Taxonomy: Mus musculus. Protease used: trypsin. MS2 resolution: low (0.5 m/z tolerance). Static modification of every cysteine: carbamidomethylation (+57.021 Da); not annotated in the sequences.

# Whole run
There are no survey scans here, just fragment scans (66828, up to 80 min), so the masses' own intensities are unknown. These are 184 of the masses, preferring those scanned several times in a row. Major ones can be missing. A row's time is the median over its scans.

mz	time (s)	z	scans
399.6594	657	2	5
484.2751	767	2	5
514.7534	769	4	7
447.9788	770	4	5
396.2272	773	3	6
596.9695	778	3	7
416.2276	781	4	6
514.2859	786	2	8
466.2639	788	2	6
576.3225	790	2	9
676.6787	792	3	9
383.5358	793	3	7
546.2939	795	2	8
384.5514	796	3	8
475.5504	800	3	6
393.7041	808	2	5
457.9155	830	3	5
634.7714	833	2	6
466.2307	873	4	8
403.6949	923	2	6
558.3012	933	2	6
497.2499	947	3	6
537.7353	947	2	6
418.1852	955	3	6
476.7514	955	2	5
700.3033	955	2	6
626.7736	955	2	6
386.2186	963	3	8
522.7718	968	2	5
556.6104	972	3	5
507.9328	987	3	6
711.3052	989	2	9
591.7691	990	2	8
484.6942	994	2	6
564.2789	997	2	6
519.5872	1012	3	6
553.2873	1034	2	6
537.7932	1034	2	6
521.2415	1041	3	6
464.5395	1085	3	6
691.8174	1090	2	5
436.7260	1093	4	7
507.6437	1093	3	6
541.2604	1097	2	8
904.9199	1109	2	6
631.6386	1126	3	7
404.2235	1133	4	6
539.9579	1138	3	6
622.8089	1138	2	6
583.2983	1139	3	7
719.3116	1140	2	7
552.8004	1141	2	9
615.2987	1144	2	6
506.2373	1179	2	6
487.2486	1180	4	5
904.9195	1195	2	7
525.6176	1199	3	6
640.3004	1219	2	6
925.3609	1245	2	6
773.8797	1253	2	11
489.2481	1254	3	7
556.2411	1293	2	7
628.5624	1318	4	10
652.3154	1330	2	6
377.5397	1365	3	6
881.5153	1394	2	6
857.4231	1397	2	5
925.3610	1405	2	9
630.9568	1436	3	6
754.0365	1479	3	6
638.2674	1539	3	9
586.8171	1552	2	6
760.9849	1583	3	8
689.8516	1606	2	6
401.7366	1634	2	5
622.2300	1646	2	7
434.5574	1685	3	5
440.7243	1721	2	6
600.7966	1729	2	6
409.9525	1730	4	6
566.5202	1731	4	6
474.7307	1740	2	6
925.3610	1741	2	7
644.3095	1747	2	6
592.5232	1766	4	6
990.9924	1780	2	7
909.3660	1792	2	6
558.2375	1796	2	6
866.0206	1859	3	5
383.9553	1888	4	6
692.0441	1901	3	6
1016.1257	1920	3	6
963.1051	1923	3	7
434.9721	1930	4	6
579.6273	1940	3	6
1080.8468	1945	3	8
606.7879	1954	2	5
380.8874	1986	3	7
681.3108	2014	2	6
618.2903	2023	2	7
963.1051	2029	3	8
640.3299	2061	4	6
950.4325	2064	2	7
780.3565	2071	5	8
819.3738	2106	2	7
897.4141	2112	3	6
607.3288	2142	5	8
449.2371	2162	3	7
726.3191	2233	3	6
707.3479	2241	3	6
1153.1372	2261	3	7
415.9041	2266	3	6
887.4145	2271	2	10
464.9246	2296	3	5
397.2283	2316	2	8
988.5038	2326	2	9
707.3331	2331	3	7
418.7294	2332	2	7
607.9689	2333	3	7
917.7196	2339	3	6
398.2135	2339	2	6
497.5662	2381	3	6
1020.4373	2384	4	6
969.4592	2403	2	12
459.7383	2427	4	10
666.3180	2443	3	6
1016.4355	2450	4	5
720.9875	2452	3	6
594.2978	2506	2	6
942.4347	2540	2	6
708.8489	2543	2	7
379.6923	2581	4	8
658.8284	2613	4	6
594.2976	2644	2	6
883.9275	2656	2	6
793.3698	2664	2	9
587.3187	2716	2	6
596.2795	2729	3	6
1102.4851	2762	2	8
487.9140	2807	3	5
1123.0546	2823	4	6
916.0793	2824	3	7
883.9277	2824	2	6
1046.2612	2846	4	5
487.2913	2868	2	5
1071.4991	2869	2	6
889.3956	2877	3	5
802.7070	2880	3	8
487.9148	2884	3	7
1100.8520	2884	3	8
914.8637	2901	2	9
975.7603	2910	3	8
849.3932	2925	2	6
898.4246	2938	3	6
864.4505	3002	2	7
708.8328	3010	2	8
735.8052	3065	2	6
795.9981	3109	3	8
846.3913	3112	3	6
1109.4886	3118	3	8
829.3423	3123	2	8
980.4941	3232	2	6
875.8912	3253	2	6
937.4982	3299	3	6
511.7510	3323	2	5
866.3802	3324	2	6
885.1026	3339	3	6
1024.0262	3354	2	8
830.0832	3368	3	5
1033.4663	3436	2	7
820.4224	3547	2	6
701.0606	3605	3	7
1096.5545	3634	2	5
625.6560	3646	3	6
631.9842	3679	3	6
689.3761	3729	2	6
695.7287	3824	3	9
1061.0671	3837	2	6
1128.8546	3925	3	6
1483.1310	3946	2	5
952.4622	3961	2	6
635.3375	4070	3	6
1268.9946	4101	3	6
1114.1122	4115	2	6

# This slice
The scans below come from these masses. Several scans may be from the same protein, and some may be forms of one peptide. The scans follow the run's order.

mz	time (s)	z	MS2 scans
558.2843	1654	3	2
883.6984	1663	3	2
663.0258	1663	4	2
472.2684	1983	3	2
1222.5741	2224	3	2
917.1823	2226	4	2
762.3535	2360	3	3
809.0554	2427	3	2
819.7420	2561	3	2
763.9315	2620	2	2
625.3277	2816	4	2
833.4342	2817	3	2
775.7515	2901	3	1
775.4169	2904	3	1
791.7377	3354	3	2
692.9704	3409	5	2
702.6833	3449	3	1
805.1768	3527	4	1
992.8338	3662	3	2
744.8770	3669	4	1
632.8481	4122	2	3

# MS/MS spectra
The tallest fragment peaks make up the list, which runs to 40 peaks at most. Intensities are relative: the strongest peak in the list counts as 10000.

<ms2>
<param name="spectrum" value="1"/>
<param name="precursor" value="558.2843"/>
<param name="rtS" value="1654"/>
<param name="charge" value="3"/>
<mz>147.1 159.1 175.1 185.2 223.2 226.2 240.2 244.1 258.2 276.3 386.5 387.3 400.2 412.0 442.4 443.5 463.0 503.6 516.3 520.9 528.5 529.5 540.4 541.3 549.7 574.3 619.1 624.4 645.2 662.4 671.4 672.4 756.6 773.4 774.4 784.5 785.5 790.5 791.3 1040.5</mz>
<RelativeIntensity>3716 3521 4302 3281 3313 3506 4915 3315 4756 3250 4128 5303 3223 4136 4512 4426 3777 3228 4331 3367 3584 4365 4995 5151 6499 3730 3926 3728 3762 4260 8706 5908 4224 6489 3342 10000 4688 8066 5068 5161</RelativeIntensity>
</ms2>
Peak assignments: y1 +K at 147.1, y2 +E at 276.3, y5 +QEE at 662.4, y6 +Q at 790.5, b7 at 671.4, b8 +L at 784.5, b9++ +V at 442.4, b8 isotope at 785.5, y6 isotope at 791.3
Candidates:
1. AAEKEAALVQQEEEK [99%]

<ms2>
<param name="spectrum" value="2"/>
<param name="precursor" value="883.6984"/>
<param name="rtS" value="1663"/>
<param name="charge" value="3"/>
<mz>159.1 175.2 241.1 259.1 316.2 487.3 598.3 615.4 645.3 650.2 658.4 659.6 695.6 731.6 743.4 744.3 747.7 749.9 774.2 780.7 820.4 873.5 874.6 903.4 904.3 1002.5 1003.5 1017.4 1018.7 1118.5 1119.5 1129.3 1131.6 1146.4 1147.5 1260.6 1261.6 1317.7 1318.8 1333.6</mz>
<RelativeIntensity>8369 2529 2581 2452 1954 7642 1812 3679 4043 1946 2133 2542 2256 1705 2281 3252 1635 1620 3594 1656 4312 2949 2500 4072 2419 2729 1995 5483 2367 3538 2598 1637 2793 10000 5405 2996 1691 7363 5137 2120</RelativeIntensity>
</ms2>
Peak assignments: y1 +R at 175.2, y4 +PSK at 487.3, y5 +Q at 615.4, y6 +E at 744.3, y7 +E at 873.5, y8 +E at 1002.5, y9 +E at 1131.6, y10 +E at 1260.6, y11 +G at 1317.7, y11++ at 659.6, b5 at 645.3, b6 +E at 774.2, b7 +E at 903.4, b8 +N at 1017.4, b9 +E at 1146.4, b11++ +WG at 695.6, y5-NH3 at 598.3, y12-H2O++ at 743.4, b9-NH3 at 1129.3, a9 at 1118.5, immonium W at 159.1, b7 isotope at 904.3, y8 isotope at 1003.5, b9 isotope at 1147.5, y10 isotope at 1261.6, y11 isotope at 1318.8
Candidates:
1. REDEDEENEWGEEEEEQPSKR [99%]

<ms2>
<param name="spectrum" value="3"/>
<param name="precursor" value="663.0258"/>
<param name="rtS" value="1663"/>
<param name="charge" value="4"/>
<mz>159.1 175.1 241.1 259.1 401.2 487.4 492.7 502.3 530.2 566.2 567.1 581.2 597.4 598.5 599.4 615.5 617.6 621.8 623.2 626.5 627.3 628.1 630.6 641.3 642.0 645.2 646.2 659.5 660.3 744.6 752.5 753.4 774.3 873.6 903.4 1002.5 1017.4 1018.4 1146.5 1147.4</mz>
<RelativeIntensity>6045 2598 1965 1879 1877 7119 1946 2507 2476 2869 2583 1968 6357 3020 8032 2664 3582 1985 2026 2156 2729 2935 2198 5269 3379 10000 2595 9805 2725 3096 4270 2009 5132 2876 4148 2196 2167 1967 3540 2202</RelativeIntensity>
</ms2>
Same neutral mass as scan 2, in a different charge state and at about the same time. Shared peaks include that scan's b9, y1, y4, y5, y6, y7, y8 and y11++.
Peak assignments: y1 +R at 175.1, y4 +PSK at 487.4, y5 +Q at 615.5, y6 +E at 744.6, y7 +E at 873.6, y8 +E at 1002.5, y11++ +GEE at 659.5, y12++ +W at 752.5, b3 +RED at 401.2, b4 +E at 530.2, b5 +D at 645.2, b6 +E at 774.3, b7 +E at 903.4, b8 +N at 1017.4, b9 +E at 1146.5, y5-H2O at 597.4, y10-H2O++ at 621.8, b5-H2O at 627.3, immonium W at 159.1, y5-H2O isotope at 598.5, b5 isotope at 646.2, b9 isotope at 1147.4
Candidates:
1. REDEDEENEWGEEEEEQPSKR [99%]

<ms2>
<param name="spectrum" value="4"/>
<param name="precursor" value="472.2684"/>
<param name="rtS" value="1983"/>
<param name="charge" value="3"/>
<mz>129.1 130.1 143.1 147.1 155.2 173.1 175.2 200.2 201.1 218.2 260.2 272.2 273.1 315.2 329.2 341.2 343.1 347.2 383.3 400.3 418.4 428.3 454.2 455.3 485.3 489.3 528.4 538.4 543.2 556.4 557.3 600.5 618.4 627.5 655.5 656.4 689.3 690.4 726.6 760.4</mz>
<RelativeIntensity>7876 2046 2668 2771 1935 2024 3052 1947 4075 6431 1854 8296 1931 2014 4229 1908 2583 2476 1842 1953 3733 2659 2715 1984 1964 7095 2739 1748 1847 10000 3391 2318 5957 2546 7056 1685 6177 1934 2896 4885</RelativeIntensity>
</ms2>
Peak assignments: y1 +K at 147.1, y2 +A at 218.2, y3 +E at 347.2, y4 +A at 418.4, y5 +A at 489.3, y6 +E at 618.4, y7 +A at 689.3, y8 +A at 760.4, b3 +KVL at 341.2, b4 +S at 428.3, b5 +G at 485.3, b6 +A at 556.4, b7 +V at 655.5, b8 +A at 726.6, y1-H2O at 129.1, a6 at 528.4, a2 or y2-H2O at 200.2, y4-H2O or a4 at 400.3, b6 isotope at 557.3, b7 isotope at 656.4, y7 isotope at 690.4
Candidates:
1. KVLSGAVAAEAAEAK [99%]

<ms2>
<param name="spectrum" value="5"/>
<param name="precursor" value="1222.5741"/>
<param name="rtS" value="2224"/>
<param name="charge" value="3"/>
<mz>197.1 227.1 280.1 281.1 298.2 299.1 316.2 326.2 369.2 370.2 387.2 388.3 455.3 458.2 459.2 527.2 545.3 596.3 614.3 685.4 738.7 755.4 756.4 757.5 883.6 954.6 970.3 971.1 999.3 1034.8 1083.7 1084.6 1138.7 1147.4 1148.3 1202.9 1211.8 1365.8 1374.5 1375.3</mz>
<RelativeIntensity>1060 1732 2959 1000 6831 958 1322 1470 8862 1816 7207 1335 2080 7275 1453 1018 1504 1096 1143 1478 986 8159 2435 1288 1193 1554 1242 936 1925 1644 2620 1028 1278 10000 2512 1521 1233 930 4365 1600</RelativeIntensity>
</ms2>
Peak assignments: y7 at 755.4, y8 +K at 883.6, y9 +A at 954.6, y10 +E at 1083.7, y18++ at 970.3, y19++ +G at 999.3, y20++ +A at 1034.8, y22++ +PQ at 1147.4, y23++ +E at 1211.8, y26++ +PEV at 1374.5, b3 +(ac)-ATT at 316.2, b4 +A at 387.2, b5 +A at 458.2, b6 +S at 545.3, b2-H2O at 197.1, b3-H2O at 298.2, b4-H2O at 369.2, b6-H2O at 527.2, b7-H2O at 614.3, b8-H2O at 685.4, b4-H2O isotope at 370.2, b4 isotope at 388.3, b5 isotope at 459.2, y7 isotope at 756.4, y10 isotope at 1084.6
Candidates:
1. (ac)-ATTAASSASEPEVEPQAGPEAEGEEDEAKPAGVQRK [90%]

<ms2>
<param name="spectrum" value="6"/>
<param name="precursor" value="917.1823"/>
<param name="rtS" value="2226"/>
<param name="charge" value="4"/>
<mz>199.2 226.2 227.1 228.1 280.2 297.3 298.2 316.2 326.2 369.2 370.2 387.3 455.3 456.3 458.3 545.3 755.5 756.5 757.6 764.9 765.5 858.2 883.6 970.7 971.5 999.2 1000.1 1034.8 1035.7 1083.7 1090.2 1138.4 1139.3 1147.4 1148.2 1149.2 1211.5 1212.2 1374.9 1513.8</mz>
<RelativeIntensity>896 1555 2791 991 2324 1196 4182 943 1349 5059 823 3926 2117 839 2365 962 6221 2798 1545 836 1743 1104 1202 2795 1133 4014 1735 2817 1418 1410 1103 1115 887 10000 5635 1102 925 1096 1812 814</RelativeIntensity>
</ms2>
Same neutral mass as scan 5, in a different charge state and at about the same time. Recurring here: scan 5's y7, y8, y10, y18++, y19++, y20++, y22++ and y23++.
Peak assignments: y7 at 755.5, y8 +K at 883.6, y10 +EA at 1083.7, y14 at 1513.8, y18++ at 970.7, y19++ +G at 999.2, y20++ +A at 1034.8, y22++ +PQ at 1147.4, y23++ +E at 1211.5, b3 +(ac)-ATT at 316.2, b4 +A at 387.3, b5 +A at 458.3, b6 +S at 545.3, b3-H2O at 298.2, b4-H2O at 369.2, b4-H2O isotope at 370.2, y7 isotope at 756.5
Candidates:
1. (ac)-ATTAASSASEPEVEPQAGPEAEGEEDEAKPAGVQRK [90%]

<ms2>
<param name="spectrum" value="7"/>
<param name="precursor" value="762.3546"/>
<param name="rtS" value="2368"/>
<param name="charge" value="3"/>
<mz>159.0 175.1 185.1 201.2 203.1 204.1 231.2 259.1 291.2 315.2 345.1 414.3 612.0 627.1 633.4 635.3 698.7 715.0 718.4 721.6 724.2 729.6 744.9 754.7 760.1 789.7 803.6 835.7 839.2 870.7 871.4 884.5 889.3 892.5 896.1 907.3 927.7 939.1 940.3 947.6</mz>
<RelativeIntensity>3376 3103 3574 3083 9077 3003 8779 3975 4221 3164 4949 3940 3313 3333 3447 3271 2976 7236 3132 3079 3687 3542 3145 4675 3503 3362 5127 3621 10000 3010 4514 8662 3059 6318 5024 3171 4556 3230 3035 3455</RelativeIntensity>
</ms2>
Peak assignments: y3 +SGK at 291.2, y8 at 892.5, y13++ at 698.7, y16++ +SGE at 835.7, y18++ +LA at 927.7, b2 +TE at 231.2, b3 +N at 345.1, b9 at 889.3, b13++ at 633.4, a2 at 203.1, y17++ or b9-H2O at 871.4
Candidates:
1. TENSLASGEASAM(ox)KEETELSGK [99%]

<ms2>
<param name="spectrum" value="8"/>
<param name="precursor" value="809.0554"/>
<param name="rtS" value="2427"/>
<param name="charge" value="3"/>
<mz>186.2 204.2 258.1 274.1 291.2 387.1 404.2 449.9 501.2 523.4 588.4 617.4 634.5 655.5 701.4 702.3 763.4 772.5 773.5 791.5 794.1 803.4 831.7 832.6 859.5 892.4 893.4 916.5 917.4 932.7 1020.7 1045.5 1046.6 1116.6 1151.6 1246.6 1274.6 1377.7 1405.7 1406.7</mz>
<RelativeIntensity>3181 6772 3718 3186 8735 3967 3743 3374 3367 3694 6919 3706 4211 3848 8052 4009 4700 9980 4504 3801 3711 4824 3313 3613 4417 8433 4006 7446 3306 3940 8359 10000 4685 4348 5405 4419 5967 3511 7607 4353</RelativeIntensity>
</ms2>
Peak assignments: y2 +GK at 204.2, y3 +S at 291.2, y4 +L at 404.2, y6 +TE at 634.5, y7 +E at 763.4, y8 +E at 892.4, y9 +K at 1020.7, y10 +M at 1151.6, y12++ +SA at 655.5, b2 +RT at 258.1, b4 +EN at 501.2, b5 +S at 588.4, b6 +L at 701.4, b7 +A at 772.5, b8 +S at 859.5, b9 +G at 916.5, b10 +E at 1045.5, b10++ at 523.4, b11 +A at 1116.6, b13 +SA at 1274.6, b14 +M at 1405.7, y2-H2O at 186.2, b3 or b7++ at 387.1, precursor-H2O+++ at 803.4, b6 isotope at 702.3, b7 isotope at 773.5, y8 isotope at 893.4, b9 isotope at 917.4, b10 isotope at 1046.6, b14 isotope at 1406.7
Candidates:
1. RTENSLASGEASAMKEETELSGK [99%]

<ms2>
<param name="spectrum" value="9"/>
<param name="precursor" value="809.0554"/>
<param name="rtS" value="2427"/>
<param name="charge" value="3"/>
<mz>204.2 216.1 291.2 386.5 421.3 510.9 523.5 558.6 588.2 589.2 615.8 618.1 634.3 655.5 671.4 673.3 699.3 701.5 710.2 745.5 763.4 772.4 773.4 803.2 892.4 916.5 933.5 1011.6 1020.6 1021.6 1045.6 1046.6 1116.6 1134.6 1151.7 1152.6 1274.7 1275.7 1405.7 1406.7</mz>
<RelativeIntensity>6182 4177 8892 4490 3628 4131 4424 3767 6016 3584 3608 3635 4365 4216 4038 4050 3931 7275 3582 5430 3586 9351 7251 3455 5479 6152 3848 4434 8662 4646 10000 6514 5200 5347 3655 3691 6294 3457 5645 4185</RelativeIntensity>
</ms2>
The same precursor as scan 8 and at about the same time. Shared peaks include that scan's y2, y3, y6, y7, y8, y9, y10 and y12++.
Peak assignments: y2 +GK at 204.2, y3 +S at 291.2, y6 +TEL at 634.3, y7 +E at 763.4, y8 +E at 892.4, y9 +K at 1020.6, y9++ at 510.9, y10 +M at 1151.7, y12++ +SA at 655.5, b5 at 588.2, b6 +L at 701.5, b7 +A at 772.4, b9 +SG at 916.5, b10 +E at 1045.6, b10++ at 523.5, b11 +A at 1116.6, b13 +SA at 1274.7, b14 +M at 1405.7, b19++ at 1011.6, precursor-H2O+++ at 803.2, y9 isotope at 1021.6, b10 isotope at 1046.6, b13 isotope at 1275.7, b14 isotope at 1406.7
Candidates:
1. RTENSLASGEASAMKEETELSGK [99%]

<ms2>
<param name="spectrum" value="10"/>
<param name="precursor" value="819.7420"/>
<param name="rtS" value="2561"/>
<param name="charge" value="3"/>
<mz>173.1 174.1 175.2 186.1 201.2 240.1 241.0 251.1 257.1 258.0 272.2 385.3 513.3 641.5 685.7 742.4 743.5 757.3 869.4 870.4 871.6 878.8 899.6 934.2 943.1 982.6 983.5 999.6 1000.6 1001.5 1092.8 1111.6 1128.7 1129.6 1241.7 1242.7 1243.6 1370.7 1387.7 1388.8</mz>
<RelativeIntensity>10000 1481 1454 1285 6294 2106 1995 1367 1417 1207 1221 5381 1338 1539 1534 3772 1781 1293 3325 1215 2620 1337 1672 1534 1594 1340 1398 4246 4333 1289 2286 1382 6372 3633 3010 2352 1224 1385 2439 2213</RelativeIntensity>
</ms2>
Peak assignments: y2 +PR at 272.2, y4 +LK at 513.3, y16++ at 943.1, y17++ +D at 1000.6, y21++ at 1128.7, b2 +AE at 201.2, b14 at 1387.7, y16-H2O++ at 934.2, b3-H2O at 240.1, a2 at 173.1, b14 isotope at 1388.8
Candidates:
1. AEGGAADLDTQRSDIADAWLKPR picked at isotope +1 [85%]
2. anything else [15%]

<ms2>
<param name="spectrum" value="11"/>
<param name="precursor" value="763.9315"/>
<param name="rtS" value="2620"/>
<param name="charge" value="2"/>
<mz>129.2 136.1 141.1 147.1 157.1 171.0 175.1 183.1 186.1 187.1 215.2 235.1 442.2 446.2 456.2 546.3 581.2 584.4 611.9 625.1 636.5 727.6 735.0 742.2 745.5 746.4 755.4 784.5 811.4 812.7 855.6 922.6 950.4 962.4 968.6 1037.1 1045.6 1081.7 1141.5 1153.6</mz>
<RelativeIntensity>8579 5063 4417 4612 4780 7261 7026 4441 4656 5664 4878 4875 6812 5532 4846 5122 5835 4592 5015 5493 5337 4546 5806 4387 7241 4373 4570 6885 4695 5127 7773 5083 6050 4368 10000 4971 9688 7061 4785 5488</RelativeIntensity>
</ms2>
Peak assignments: y1 +K at 147.1, y4 +GHT at 442.2, y7 +TLK at 784.5, y8 +A at 855.6, y9 +L at 968.6, y10 +I at 1081.7, b4 at 446.2
Candidates:
1. STEQILATLKGHTK [90%]

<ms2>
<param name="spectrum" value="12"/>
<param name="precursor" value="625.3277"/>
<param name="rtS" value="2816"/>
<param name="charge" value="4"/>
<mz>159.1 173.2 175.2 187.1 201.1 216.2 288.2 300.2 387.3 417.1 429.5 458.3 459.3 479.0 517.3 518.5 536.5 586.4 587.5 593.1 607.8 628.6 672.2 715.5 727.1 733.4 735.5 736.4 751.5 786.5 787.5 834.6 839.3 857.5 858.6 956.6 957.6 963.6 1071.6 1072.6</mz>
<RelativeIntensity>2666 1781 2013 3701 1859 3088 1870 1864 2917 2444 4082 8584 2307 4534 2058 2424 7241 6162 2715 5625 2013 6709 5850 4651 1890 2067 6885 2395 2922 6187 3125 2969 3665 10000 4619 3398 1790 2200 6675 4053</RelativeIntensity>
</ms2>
Peak assignments: y1 +R at 175.2, y4 +PSV at 458.3, y5 +K at 586.4, y6 +E at 715.5, y7 +A at 786.5, y8 +A at 857.5, y8++ at 429.5, y9 +V at 956.6, y9++ at 479.0, y10 +D at 1071.6, y10++ at 536.5, y11++ +I at 593.1, y12++ +A at 628.6, y13++ +S at 672.2, b2 +SK at 216.2, b3++ +T at 159.1, b5 +VT at 517.3, b7 +SF at 751.5, y14-H2O++ at 727.1, b3-NH3 at 300.2, b7-H2O at 733.4, y4 isotope at 459.3, y5 isotope at 587.5, y7 isotope at 787.5, y8 isotope at 858.6, y9 isotope at 957.6, y10 isotope at 1072.6
Candidates:
1. SKTVTSFYNQSAIDVAAEKPSVR [99%]

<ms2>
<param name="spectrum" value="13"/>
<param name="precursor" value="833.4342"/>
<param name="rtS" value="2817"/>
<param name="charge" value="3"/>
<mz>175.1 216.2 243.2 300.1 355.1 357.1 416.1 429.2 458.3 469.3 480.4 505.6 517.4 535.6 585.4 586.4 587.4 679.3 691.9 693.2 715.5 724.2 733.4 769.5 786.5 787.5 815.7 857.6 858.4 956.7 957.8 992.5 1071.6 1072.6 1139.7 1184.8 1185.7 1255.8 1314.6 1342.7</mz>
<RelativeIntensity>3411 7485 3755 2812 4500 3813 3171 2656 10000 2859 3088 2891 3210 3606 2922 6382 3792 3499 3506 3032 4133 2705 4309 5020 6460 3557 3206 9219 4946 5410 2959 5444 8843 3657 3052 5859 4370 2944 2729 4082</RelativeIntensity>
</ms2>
The same neutral mass as scan 12, at another charge and at about the same time. Shared peaks include that scan's y4, y5, y6, y7, y8, y8++, y9 and y10.
Peak assignments: y1 +R at 175.1, y4 +PSV at 458.3, y5 +K at 586.4, y6 +E at 715.5, y7 +A at 786.5, y8 +A at 857.6, y8++ at 429.2, y9 +V at 956.7, y10 +D at 1071.6, y11 +I at 1184.8, y12 +A at 1255.8, y13 +S at 1342.7, b2 +SK at 216.2, b5 +TVT at 517.4, b12 at 1314.6, b3-NH3 at 300.1, b7-H2O at 733.4, y7 isotope at 787.5, y8 isotope at 858.4, y9 isotope at 957.8, y10 isotope at 1072.6, y11 isotope at 1185.7
Candidates:
1. SKTVTSFYNQSAIDVAAEKPSVR [99%]

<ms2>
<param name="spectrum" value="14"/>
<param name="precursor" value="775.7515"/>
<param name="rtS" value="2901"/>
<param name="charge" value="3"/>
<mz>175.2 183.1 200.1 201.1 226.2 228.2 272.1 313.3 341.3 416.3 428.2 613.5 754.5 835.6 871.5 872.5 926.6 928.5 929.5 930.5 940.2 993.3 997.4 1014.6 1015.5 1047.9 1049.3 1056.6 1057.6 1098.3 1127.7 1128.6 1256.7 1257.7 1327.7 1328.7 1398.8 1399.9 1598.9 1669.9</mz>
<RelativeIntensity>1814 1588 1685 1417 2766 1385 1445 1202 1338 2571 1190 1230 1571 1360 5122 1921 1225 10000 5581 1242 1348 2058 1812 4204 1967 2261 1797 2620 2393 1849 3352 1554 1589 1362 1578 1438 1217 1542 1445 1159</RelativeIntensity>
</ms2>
Peak assignments: y1 +R at 175.2, y3 +LQ at 416.3, y7 at 871.5, y8 +G at 928.5, y9 +K at 1056.6, y10 +A at 1127.7, y11 +E at 1256.7, y12 +A at 1327.7, y13 +A at 1398.8, y15 +AE at 1598.9, y16 +A at 1669.9, y16++ at 835.6, y21++ at 1049.3, b2 +KV at 228.2, b3 +L at 341.3, b4 +S at 428.2, b10 at 926.6, y19-H2O++ at 940.2, a2 at 200.1, a3 at 313.3, y7 isotope at 872.5, y8 isotope at 929.5, y10 isotope at 1128.6, y11 isotope at 1257.7, y12 isotope at 1328.7
Candidates:
1. KVLSGAVAAEAAEAKGPGWDLQR picked at isotope +1 [99%]

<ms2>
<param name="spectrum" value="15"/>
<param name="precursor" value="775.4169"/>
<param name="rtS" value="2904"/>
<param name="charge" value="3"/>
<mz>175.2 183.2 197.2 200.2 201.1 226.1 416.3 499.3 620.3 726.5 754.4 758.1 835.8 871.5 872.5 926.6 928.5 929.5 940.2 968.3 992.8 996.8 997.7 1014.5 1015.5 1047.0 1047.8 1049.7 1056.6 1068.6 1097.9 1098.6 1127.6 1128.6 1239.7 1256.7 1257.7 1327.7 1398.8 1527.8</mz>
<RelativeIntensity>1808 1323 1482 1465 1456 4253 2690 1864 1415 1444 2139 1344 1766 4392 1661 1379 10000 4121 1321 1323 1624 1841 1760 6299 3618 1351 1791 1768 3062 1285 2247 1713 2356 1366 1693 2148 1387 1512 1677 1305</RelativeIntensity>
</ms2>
Compared with scan 4, the neutral mass is about 909.45 Da heavier. Shared peaks include scan 4's b8. Shifted by that mass: scan 4's y1 to 1056.6 (y9 here), y2 to 1127.6 (y10 here), y3 to 1256.7 (y11 here), y4 to 1327.7 (y12 here), y5 to 1398.8 (y13 here).
Peak assignments: y1 +R at 175.2, y3 +LQ at 416.3, y7 at 871.5, y8 +G at 928.5, y9 +K at 1056.6, y10 +A at 1127.6, y11 +E at 1256.7, y12 +A at 1327.7, y13 +A at 1398.8, y14 +E at 1527.8, y16++ +AA at 835.8, y20++ at 992.8, y22++ +VL at 1098.6, b8 at 726.5, b10 +AE at 926.6, b11++ +A at 499.3, b12 +A at 1068.6, y19-H2O++ at 940.2, a2 at 200.2, y7 isotope at 872.5, y8 isotope at 929.5, y10 isotope at 1128.6, y11 isotope at 1257.7
Candidates:
1. KVLSGAVAAEAAEAKGPGWDLQR [99%]

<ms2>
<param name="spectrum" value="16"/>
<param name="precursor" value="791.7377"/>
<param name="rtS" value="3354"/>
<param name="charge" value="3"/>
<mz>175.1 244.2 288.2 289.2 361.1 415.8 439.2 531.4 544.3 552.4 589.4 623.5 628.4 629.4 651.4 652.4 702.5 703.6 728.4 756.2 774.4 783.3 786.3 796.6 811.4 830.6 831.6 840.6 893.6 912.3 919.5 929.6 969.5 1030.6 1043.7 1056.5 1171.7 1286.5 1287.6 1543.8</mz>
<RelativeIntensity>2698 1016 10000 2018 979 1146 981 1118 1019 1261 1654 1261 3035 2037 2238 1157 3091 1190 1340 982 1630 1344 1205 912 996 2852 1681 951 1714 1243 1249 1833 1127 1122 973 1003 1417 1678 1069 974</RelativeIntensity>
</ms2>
Peak assignments: y1 +R at 175.1, y2 +I at 288.2, y4 +WD at 589.4, y5 +L at 702.5, y6 +K at 830.6, y6++ at 415.8, y7 +V at 929.6, y8 +T at 1030.6, y9++ +G at 544.3, b4 at 439.2, b5 +L at 552.4, b6 +V at 651.4, b7 +C at 811.4, b8 +T at 912.3, b9 +G at 969.5, b10 +S at 1056.5, b11 +D at 1171.7, b12 +D at 1286.5, b15 +GTV at 1543.8, b19++ at 1043.7, a6 at 623.5, b6 isotope at 652.4, y5 isotope at 703.6, y6 isotope at 831.6, b12 isotope at 1287.6
Candidates:
1. RGPQLVCTGSDDGTVKLWDIR [99%]

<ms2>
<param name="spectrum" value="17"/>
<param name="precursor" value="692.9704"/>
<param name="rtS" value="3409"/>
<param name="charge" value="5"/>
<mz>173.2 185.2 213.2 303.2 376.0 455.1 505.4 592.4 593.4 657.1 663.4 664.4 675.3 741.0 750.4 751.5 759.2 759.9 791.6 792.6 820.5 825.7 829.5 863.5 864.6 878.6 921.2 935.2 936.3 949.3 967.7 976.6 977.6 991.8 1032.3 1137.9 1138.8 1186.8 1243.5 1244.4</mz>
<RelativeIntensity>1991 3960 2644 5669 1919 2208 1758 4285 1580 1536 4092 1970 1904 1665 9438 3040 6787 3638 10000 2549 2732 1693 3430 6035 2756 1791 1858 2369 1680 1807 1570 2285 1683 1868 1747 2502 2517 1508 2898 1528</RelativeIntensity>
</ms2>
Peak assignments: y2 +KR at 303.2, y4 +SD at 505.4, y5 +S at 592.4, y6 +A at 663.4, y7 +S at 750.4, y7++ at 376.0, y8 +L at 863.5, y9 +I at 976.6, y18++ at 991.8, b2 +VL at 213.2, b8++ at 455.1, b16++ at 825.7, b18++ +FH at 967.7, b21+++ +PDE at 759.2, b22+++ +P at 791.6, b23++ +I at 1243.5, b23+++ at 829.5, a2 at 185.2, b22++ or y11 at 1186.8, y5 isotope at 593.4, y6 isotope at 664.4, y7 isotope at 751.5, y8 isotope at 864.6, y9 isotope at 977.6
Candidates:
1. VLYKLPGHAGSINEVAFHPDEPIILSASSDKR [99%]

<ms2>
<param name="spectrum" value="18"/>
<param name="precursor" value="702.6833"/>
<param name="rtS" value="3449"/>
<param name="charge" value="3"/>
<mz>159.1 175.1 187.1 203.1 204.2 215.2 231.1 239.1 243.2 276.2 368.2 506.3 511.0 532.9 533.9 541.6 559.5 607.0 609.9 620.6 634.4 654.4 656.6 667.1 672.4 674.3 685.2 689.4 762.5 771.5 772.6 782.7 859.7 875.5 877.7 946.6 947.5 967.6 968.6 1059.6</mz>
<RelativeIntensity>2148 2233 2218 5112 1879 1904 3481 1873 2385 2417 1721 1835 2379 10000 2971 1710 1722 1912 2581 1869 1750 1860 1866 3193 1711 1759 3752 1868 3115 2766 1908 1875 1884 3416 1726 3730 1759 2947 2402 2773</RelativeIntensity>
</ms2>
Peak assignments: y1 +R at 175.1, y2 +T at 276.2, y4 +TE at 506.3, y5 +K at 634.4, y6 +Q at 762.5, y7 +I at 875.5, y8 +A at 946.6, y9 +L at 1059.6, y14++ at 859.7, b2 +TE at 231.1, a2 at 203.1, immonium W at 159.1, y8 isotope at 947.5
Candidates:
1. TEGTLEDWDLAIQKTETR [99%]

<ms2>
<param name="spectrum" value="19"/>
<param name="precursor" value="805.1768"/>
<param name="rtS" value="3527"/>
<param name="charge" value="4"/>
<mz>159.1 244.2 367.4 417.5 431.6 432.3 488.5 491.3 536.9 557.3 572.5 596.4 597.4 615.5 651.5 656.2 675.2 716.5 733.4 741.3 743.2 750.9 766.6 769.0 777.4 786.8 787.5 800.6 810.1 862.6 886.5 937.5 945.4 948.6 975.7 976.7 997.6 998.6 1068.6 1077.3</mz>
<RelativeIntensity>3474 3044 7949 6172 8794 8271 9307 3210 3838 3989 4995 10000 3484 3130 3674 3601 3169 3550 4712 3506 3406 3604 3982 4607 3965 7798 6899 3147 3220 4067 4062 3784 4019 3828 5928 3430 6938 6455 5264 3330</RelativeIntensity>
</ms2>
Peak assignments: y4 at 417.5, y7 +LQE at 787.5, y9 +PL at 997.6, y10 +A at 1068.6, b5 at 596.4, b6 +H at 733.4, b6++ at 367.4, b7 +E at 862.6, b8 +L at 975.7, b8++ at 488.5, b9++ +P at 536.9, b10++ +A at 572.5, b13++ +WSD at 766.6, b14++ +S at 810.1, b17++ +PSA at 937.5, immonium W at 159.1, b5 isotope at 597.4, b8 isotope at 976.7
Candidates:
1. RTPLQHELPAWSDSPSAFKAPLLQEAQAK picked at isotope +1 [99%]

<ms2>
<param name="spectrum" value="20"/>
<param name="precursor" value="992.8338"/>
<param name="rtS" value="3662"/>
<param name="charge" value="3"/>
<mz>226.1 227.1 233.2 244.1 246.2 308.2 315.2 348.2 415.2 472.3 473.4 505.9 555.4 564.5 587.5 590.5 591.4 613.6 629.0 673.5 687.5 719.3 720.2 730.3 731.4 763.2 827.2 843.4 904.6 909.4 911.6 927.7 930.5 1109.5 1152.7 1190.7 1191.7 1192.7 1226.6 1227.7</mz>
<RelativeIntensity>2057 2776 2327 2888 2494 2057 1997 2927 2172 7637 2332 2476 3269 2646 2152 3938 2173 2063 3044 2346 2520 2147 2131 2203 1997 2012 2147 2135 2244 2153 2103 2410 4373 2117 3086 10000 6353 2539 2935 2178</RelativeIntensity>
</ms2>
Peak assignments: y2 +VK at 246.2, y4 +PE at 472.3, y6 +EE at 730.3, y7 +I at 843.4, y8 +S at 930.5, y10 +PY at 1190.7, b3 +VAH at 308.2, b11++ at 564.5, b12 +V at 1226.6, b13++ +F at 687.5, b18+++ at 629.0, b9-H2O at 909.4, b11-H2O at 1109.5, y4 isotope at 473.4, y10 isotope at 1191.7, b12 isotope at 1227.7
Candidates:
1. VAHDSSKDSVTVFVSNLPYSIEEPEVK [90%]

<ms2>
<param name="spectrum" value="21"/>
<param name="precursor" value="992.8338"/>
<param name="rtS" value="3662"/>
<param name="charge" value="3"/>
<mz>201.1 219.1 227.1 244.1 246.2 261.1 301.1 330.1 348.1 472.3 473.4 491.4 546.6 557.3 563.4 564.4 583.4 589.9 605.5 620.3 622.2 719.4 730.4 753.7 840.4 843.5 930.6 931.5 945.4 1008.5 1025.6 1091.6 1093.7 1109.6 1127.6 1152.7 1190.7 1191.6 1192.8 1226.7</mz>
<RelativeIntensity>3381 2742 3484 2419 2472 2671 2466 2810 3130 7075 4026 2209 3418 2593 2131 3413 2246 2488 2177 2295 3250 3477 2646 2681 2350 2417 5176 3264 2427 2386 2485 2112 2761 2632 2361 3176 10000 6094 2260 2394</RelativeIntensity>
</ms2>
The same precursor as scan 20 and at about the same time. Recurring here: that scan's b11++, b12, y2, y4, y6, y7, y8 and y10.
Peak assignments: y2 +VK at 246.2, y4 +PE at 472.3, y5++ +E at 301.1, y6 +E at 730.4, y7 +I at 843.5, y8 +S at 930.6, y9 +Y at 1093.7, y10 +P at 1190.7, y18++ at 1025.6, b8 at 840.4, b11 +SVT at 1127.6, b11++ at 564.4, b12 +V at 1226.7, y5-H2O at 583.4, b10-H2O at 1008.5, b11-H2O at 1109.6, y8 isotope at 931.5, y10 isotope at 1191.6
Candidates:
1. VAHDSSKDSVTVFVSNLPYSIEEPEVK [90%]

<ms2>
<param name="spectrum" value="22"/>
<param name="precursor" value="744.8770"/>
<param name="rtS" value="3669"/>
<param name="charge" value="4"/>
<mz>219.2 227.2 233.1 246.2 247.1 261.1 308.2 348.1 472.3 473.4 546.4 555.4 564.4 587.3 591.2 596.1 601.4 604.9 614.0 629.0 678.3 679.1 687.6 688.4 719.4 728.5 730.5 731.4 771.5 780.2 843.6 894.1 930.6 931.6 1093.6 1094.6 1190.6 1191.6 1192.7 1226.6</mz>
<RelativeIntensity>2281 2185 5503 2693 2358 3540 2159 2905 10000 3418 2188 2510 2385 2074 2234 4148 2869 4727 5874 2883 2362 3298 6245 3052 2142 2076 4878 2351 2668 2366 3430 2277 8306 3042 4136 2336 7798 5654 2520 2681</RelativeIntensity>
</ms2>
Same neutral mass as scan 20, at another charge and at about the same time. Recurring here: that scan's b13++, b18+++, y2, y4, y6, y7, y8 and y10.
Peak assignments: y2 +VK at 246.2, y4 +PE at 472.3, y5 +E at 601.4, y6 +E at 730.5, y7 +I at 843.6, y8 +S at 930.6, y9 +Y at 1093.6, y10 +P at 1190.6, y10++ at 596.1, b3 +VAH at 308.2, b11++ at 564.4, b12 +V at 1226.6, b12++ at 614.0, b13++ +F at 687.6, b17++ at 894.1, b18+++ +P at 629.0, b13-H2O++ at 678.3, b15-H2O++ at 771.5, y4 isotope at 473.4, y6 isotope at 731.4, y8 isotope at 931.6, y9 isotope at 1094.6, y10 isotope at 1191.6
Candidates:
1. VAHDSSKDSVTVFVSNLPYSIEEPEVK [99%]

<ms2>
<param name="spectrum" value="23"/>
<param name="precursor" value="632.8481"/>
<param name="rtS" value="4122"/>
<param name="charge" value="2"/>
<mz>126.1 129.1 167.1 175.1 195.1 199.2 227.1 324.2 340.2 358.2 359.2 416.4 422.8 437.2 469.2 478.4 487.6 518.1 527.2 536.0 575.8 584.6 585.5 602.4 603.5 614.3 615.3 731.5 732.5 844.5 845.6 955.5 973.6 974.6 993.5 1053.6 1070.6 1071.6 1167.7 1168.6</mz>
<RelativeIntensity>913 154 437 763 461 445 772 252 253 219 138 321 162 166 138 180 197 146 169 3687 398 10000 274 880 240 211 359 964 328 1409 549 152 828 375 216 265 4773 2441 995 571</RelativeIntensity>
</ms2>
Peak assignments: y1 +R at 175.1, y4 +GPS at 416.4, y6 or b5 at 584.6
Candidates:
1. RRPSSPAPGPSR [55%]
2. ENIRKHSQPR [15%]
3. anything else [30%]
The evidence is split between these peptides.

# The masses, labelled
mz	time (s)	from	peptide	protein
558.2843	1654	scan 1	AAEKEAALVQQEEEK	Sart3
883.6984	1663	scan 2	REDEDEENEWGEEEEEQPSKR	Sart3
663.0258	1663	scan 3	REDEDEENEWGEEEEEQPSKR	Sart3
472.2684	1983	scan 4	KVLSGAVAAEAAEAK	Sart3
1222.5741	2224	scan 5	(ac)-ATTAASSASEPEVEPQAGPEAEGEEDEAKPAGVQRK	Sart3
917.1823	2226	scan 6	(ac)-ATTAASSASEPEVEPQAGPEAEGEEDEAKPAGVQRK	Sart3
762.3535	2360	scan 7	TENSLASGEASAM(ox)KEETELSGK	Sart3
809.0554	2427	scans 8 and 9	RTENSLASGEASAMKEETELSGK	Sart3
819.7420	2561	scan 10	AEGGAADLDTQRSDIADAWLKPR picked at isotope +1	-
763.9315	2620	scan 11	STEQILATLKGHTK	Prpf19
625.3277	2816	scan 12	SKTVTSFYNQSAIDVAAEKPSVR	Bckdk
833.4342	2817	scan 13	SKTVTSFYNQSAIDVAAEKPSVR	Bckdk
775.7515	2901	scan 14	KVLSGAVAAEAAEAKGPGWDLQR picked at isotope +1	Sart3
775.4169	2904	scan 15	KVLSGAVAAEAAEAKGPGWDLQR	Sart3
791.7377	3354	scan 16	RGPQLVCTGSDDGTVKLWDIR	Snrnp40
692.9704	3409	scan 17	VLYKLPGHAGSINEVAFHPDEPIILSASSDKR	Snrnp40
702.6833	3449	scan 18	TEGTLEDWDLAIQKTETR	Sart3
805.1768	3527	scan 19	RTPLQHELPAWSDSPSAFKAPLLQEAQAK picked at isotope +1	Nt5dc3
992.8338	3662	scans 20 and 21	VAHDSSKDSVTVFVSNLPYSIEEPEVK	Sart3
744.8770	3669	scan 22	VAHDSSKDSVTVFVSNLPYSIEEPEVK	Sart3
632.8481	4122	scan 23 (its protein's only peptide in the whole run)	RRPSSPAPGPSR (uncertain)	Cenpa, if the peptide is right (rests on one peptide)

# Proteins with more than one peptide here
- Scans 1, 2, 3, 4, 5, 6, 7, 8, 9, 14, 15, 18, 20, 21 and 22: 9 peptides of Spliceosome associated factor 3, U4/U6 recycling protein (Sart3, Q9JLI8). These scans cover residues 2-59, 556-573, 584-598, 625-645, 647-669 and 695-721 of its 962 residues.
- Scans 16 and 17: 2 peptides of U5 small nuclear ribonucleoprotein 40 kDa protein (Snrnp40, Q6PE01). These scans cover residues 163-183 and 320-351 of its 358 residues.